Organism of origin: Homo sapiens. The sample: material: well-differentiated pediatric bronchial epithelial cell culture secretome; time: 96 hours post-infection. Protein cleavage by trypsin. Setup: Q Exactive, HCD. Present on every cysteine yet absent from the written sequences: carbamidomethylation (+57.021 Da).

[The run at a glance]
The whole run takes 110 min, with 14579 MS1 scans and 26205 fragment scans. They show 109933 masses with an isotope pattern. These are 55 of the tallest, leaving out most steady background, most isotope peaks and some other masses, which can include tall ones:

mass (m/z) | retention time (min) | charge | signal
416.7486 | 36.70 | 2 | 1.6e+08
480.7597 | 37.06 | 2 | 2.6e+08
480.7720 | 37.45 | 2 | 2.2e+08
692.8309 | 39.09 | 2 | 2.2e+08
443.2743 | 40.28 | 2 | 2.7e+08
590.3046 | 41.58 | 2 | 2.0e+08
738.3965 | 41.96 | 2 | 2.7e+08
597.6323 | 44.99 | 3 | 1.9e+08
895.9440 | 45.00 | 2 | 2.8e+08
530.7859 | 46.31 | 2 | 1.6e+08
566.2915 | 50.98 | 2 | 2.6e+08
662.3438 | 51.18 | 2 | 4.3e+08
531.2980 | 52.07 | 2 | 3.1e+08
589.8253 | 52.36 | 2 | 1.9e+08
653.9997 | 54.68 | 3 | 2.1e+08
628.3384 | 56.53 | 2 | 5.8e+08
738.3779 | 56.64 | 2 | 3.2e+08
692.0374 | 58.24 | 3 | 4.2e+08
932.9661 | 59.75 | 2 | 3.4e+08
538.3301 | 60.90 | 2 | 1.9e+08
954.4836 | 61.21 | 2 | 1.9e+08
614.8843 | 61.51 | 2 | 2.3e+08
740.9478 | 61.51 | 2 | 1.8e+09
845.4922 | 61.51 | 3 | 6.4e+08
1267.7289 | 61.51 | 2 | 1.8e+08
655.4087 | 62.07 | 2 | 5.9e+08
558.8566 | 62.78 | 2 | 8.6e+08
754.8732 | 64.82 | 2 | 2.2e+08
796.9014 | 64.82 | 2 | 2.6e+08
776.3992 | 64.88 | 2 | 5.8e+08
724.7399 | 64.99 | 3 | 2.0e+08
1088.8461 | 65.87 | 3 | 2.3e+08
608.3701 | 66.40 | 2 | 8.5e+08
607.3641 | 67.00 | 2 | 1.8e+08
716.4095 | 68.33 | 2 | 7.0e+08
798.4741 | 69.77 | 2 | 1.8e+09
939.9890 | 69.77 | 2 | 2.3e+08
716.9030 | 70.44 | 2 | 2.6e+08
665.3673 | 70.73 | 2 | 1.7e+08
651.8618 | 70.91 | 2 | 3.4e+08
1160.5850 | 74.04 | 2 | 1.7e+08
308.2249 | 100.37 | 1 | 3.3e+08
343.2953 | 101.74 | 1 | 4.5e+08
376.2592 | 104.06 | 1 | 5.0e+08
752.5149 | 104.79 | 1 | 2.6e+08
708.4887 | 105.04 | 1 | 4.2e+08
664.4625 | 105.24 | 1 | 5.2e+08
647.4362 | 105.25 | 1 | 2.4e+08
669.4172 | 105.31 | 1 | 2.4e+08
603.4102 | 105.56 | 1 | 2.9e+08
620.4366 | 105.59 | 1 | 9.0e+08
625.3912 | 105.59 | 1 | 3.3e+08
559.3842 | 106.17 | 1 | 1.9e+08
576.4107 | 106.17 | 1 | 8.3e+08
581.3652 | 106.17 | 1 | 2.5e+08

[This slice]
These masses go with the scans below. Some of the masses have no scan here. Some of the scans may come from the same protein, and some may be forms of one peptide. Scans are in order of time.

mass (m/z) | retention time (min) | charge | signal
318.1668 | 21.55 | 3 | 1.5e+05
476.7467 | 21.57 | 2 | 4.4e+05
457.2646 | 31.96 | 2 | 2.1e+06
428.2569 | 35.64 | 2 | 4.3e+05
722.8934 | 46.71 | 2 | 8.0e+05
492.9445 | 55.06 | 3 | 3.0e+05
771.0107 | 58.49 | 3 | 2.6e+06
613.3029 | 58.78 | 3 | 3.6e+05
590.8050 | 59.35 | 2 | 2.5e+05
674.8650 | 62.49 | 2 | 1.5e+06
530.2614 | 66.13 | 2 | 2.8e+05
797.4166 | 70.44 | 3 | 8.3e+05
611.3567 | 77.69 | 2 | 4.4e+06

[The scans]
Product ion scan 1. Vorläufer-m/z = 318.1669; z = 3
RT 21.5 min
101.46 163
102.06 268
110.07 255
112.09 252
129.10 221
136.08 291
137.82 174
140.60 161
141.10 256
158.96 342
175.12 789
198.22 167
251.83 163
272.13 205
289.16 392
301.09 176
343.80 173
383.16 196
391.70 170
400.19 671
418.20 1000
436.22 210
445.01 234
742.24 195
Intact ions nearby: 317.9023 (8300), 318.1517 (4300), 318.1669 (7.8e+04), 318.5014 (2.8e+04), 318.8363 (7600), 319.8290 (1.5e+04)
Peptide: KSYGVENR (99%)
Protein: Retinoic acid-induced protein 3 (GPRC5A, Q8NFJ5)
What each peak is: 102.06 (imm(E)); 112.09 (imm(R-NH3)); 136.08 (imm(Y)); 175.12 (y1+); 272.13 (y2-NH3+); 289.16 (y2+); 400.19 (y3-H2O+); 418.20 (y3+); 436.22 (b4+)

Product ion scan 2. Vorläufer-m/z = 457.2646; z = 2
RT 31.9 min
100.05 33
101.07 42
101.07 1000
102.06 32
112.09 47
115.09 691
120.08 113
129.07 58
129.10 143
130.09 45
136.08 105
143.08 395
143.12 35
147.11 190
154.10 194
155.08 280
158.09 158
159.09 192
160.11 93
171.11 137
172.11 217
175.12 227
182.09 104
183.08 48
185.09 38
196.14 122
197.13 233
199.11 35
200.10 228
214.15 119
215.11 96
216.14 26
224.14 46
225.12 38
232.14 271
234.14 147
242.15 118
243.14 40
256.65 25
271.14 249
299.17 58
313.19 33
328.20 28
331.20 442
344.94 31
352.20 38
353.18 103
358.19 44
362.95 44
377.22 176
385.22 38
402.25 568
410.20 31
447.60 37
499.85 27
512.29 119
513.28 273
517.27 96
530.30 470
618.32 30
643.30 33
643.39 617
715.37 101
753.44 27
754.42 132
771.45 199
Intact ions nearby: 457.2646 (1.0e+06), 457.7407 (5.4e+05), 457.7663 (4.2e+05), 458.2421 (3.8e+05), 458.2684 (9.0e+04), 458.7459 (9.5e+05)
Peptide: AAQLQGLGR (99%)
Protein: Aldehyde dehydrogenase family 3 member B1 (ALDH3B1, P43353)
What each peak is: 101.07 (imm(Q)); 112.09 (imm(R-NH3)); 115.09 (a2+); 143.08 (b2+); 143.12 (internal GL-CO); 158.09 (y1-NH3+); 171.11 (internal GL); 172.11 (internal AQ-CO); 175.12 (y1+); 200.10 (internal AQ); 214.15 (internal QL-CO); 215.11 (y2-NH3+); 232.14 (y2+); 242.15 (internal QL); 243.14 (a3+); 271.14 (b3+); 299.17 (internal LQG); 313.19 (internal AQL); 328.20 (y3-NH3+); 385.22 (y4-NH3+); 402.25 (y4+); 513.28 (y5-NH3+); 530.30 (y5+); 643.39 (y6+); 754.42 (y7-NH3+); 771.45 (y7+)

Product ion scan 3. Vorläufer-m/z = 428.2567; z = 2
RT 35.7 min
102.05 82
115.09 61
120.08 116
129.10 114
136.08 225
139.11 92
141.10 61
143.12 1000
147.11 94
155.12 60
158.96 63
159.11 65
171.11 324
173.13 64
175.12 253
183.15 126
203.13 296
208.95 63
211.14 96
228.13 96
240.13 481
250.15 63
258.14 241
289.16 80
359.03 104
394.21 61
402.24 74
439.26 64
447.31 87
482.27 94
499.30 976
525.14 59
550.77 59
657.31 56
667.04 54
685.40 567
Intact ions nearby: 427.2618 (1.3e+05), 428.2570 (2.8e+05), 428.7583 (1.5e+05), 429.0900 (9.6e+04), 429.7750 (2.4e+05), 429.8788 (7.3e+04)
Peptide: AVSVPLGGR (99%)
Protein: Epithelial discoidin domain-containing receptor 1 (DDR1, Q08345)
What each peak is: 143.12 (a2+); 171.11 (b2+); 175.12 (y1+); 183.15 (internal PL-CO); 211.14 (internal PL); 228.13 (internal LGG); 240.13 (b3-H2O+); 250.15 (y5++); 258.14 (b3+); 289.16 (y3+); 402.24 (y4+); 482.27 (y5-NH3+); 499.30 (y5+); 685.40 (y7+)

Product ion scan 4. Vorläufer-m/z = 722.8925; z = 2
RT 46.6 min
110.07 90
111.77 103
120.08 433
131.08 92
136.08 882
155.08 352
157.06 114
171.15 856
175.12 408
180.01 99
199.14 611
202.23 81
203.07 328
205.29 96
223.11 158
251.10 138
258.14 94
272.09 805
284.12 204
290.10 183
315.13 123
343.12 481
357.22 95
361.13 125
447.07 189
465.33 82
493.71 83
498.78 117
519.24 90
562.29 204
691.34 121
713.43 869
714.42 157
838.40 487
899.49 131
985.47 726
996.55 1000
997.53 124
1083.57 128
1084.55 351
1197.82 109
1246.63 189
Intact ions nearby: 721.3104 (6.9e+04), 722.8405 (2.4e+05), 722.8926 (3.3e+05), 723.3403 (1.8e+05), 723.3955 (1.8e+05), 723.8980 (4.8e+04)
Peptide: VVYSPGEPLAGTVR (90%)
Protein: Arrestin domain-containing protein 1 (ARRDC1, Q8N5I2)
What each peak is: 136.08 (imm(Y)); 155.08 (internal PG); 171.15 (a2+); 175.12 (y1+); 199.14 (b2+); 223.11 (internal YS-CO); 251.10 (internal YS); 258.14 (internal GTV); 284.12 (internal PGE); 357.22 (y7++); 498.78 (y10++); 713.43 (y7+); 899.49 (y9+); 996.55 (y10+); 1083.57 (y11+); 1246.63 (y12+)

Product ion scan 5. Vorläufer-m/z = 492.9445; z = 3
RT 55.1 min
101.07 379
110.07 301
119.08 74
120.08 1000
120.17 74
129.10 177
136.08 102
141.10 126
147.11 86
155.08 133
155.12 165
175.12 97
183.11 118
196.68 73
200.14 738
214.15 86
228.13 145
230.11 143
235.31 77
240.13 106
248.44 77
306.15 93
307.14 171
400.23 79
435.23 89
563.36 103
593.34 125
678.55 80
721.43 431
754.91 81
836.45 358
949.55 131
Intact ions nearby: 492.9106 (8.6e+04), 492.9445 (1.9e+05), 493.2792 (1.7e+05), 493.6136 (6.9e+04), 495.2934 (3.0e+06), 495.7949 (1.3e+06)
Peptide: NLATQLDSAFIRK (99%)
Protein: Aldehyde dehydrogenase family 3 member B1 (ALDH3B1, P43353)
What each peak is: 101.07 (imm(Q)); 120.08 (imm(F)); 129.10 (y1-H2O+); 147.11 (y1+); 200.14 (a2+); 228.13 (b2+); 230.11 (internal TQ); 306.15 (internal SAF); 563.36 (y4+); 721.43 (y6+); 836.45 (y7+); 949.55 (y8+)

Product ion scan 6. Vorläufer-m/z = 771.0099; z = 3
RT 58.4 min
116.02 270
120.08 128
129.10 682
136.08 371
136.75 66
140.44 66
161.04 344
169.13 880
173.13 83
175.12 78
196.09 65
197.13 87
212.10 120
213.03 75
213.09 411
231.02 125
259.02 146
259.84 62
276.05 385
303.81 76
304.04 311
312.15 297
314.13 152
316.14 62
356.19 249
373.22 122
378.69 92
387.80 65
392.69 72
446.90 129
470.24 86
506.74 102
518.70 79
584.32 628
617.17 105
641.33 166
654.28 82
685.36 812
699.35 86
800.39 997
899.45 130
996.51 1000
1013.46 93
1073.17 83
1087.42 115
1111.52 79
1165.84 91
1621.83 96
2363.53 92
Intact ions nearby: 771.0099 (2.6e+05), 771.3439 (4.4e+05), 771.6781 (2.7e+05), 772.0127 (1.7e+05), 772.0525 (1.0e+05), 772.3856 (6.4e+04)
Peptide: unknown

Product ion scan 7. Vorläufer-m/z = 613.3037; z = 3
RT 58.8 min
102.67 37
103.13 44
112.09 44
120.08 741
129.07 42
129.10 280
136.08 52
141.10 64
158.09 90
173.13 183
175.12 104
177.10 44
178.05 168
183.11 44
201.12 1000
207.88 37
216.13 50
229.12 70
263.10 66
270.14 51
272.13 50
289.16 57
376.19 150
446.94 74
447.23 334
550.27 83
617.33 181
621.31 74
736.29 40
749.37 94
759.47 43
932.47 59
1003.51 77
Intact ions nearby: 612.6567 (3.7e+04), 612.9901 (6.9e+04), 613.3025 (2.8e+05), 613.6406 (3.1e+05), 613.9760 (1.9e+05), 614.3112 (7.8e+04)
Peptide: DIFDESKADLSGIASGGR (90%)
Protein: Serpin B7 (SERPINB7, O75635)
What each peak is: 112.09 (imm(R-NH3)); 120.08 (imm(F)); 158.09 (y1-NH3+); 175.12 (y1+); 201.12 (a2+); 216.13 (internal SK); 229.12 (b2+); 263.10 (internal FD); 272.13 (y3-NH3+); 289.16 (y3+); 376.19 (b3+); 447.23 (y5+); 617.33 (y7+); 932.47 (y10+); 1003.51 (y11+)

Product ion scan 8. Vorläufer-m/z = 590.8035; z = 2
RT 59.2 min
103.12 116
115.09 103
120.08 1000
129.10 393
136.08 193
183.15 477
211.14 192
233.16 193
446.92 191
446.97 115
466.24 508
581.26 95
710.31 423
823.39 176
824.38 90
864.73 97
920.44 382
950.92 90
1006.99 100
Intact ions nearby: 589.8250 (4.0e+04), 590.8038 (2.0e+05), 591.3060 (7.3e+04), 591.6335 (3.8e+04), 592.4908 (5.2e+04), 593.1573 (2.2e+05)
Peptide: LFPLEDGSFR (99%)
Protein: Adhesion G-protein coupled receptor F1 (ADGRF1, Q5T601)
What each peak is: 120.08 (imm(F)); 183.15 (internal PL-CO); 211.14 (internal PL); 233.16 (a2+); 466.24 (y4+); 581.26 (y5+); 710.31 (y6+); 823.39 (y7+); 920.44 (y8+)

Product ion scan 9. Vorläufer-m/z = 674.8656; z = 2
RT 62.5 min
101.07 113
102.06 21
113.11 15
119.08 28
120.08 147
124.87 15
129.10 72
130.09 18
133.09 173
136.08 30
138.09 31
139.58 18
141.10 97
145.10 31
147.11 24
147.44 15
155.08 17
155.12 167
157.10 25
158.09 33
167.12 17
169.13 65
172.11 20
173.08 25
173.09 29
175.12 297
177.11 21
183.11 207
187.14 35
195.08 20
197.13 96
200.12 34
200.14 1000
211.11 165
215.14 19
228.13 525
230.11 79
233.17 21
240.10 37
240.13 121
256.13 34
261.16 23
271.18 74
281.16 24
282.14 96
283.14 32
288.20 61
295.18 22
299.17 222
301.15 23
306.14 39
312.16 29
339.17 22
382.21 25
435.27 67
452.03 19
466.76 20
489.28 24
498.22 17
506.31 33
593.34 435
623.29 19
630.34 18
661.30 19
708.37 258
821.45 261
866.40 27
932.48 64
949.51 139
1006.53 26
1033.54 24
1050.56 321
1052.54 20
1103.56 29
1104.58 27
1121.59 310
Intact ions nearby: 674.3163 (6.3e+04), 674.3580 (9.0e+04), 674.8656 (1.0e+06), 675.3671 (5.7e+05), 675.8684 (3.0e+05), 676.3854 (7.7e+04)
Relative to scan 5, this peptide measures about 128.10 Da lighter. The peaks in common include that scan's b2+. Shifted by that mass: scan 5's y4+ to 435.27 (y3+ here), y6+ to 593.34 (y5+ here), y7+ to 708.37 (y6+ here), y8+ to 821.45 (y7+ here).
Peptide: NLATQLDSAFIR (99%)
Protein: Aldehyde dehydrogenase family 3 member B1 (ALDH3B1, P43353)
What each peak is: 101.07 (imm(Q)); 120.08 (imm(F)); 145.10 (internal AT-CO); 155.08 (internal AT-H2O); 158.09 (y1-NH3+); 173.09 (internal AT); 175.12 (y1+); 200.14 (a2+); 211.11 (b2-NH3+); 228.13 (b2+); 230.11 (internal TQ); 233.17 (internal FI-CO); 261.16 (internal FI); 271.18 (a3+); 281.16 (b3-H2O+); 282.14 (b3-NH3+); 283.14 (internal ATQ-H2O); 288.20 (y2+); 299.17 (b3+); 301.15 (internal ATQ); 306.14 (internal SAF); 382.21 (b4-H2O+); 435.27 (y3+); 489.28 (y4-NH3+); 506.31 (y4+); 593.34 (y5+); 708.37 (y6+); 821.45 (y7+); 932.48 (y8-NH3+); 949.51 (y8+); 1033.54 (y9-NH3+); 1050.56 (y9+); 1121.59 (y10+)

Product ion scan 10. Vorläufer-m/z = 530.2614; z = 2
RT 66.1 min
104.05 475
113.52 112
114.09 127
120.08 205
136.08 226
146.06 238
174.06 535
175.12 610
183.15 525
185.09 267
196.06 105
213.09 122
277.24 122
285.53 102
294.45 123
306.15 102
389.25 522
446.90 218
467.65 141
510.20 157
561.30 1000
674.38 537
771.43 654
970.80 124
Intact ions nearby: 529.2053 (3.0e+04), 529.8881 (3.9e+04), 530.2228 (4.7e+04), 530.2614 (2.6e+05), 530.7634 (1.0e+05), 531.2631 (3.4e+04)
Peptide: (ac)-MDPLGDTLR (99%)
Protein: Aldehyde dehydrogenase family 3 member B1 (ALDH3B1, P43353)
What each peak is: 104.05 (imm(M)); 146.06 (a1+); 174.06 (b1+); 175.12 (y1+); 185.09 (internal DP-CO); 213.09 (internal DP); 389.25 (y3+); 561.30 (y5+); 674.38 (y6+); 771.43 (y7+)

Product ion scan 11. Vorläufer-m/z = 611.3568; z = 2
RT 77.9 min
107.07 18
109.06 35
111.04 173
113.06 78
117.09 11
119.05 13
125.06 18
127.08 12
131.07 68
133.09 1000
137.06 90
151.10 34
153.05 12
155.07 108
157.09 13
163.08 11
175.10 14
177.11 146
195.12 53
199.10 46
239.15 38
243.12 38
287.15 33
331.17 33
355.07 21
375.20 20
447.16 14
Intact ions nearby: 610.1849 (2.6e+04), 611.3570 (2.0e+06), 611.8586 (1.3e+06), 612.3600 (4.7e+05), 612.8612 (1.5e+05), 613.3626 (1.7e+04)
Peptide: LRPAAAGLPEAR (35%); else something else (65%)
Protein: ATP-binding cassette sub-family B member 10, mitochondrial (ABCB10, Q9NRK6), if the peptide is right
What each peak is: 375.20 (y3+)

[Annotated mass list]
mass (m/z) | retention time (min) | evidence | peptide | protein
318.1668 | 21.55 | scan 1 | KSYGVENR | GPRC5A
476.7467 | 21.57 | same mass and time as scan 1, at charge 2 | KSYGVENR | GPRC5A
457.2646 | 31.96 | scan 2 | AAQLQGLGR | ALDH3B1
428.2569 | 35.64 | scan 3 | AVSVPLGGR | DDR1
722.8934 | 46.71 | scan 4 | VVYSPGEPLAGTVR | ARRDC1
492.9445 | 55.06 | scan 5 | NLATQLDSAFIRK | ALDH3B1
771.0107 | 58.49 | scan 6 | not assigned | -
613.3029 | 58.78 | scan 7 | DIFDESKADLSGIASGGR | SERPINB7
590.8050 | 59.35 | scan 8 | LFPLEDGSFR | ADGRF1
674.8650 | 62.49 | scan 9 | NLATQLDSAFIR | ALDH3B1
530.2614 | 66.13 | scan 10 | (ac)-MDPLGDTLR | ALDH3B1
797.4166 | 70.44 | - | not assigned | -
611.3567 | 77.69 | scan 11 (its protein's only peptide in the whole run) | LRPAAAGLPEAR (only a guess) | ABCB10, if the peptide is right (rests on one peptide)

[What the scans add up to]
- Scans 2, 5, 9 and 10: 4 peptides of Aldehyde dehydrogenase family 3 member B1 (ALDH3B1, P43353). These scans cover residues 1-9, 27-35 and 90-102 of its 468 residues.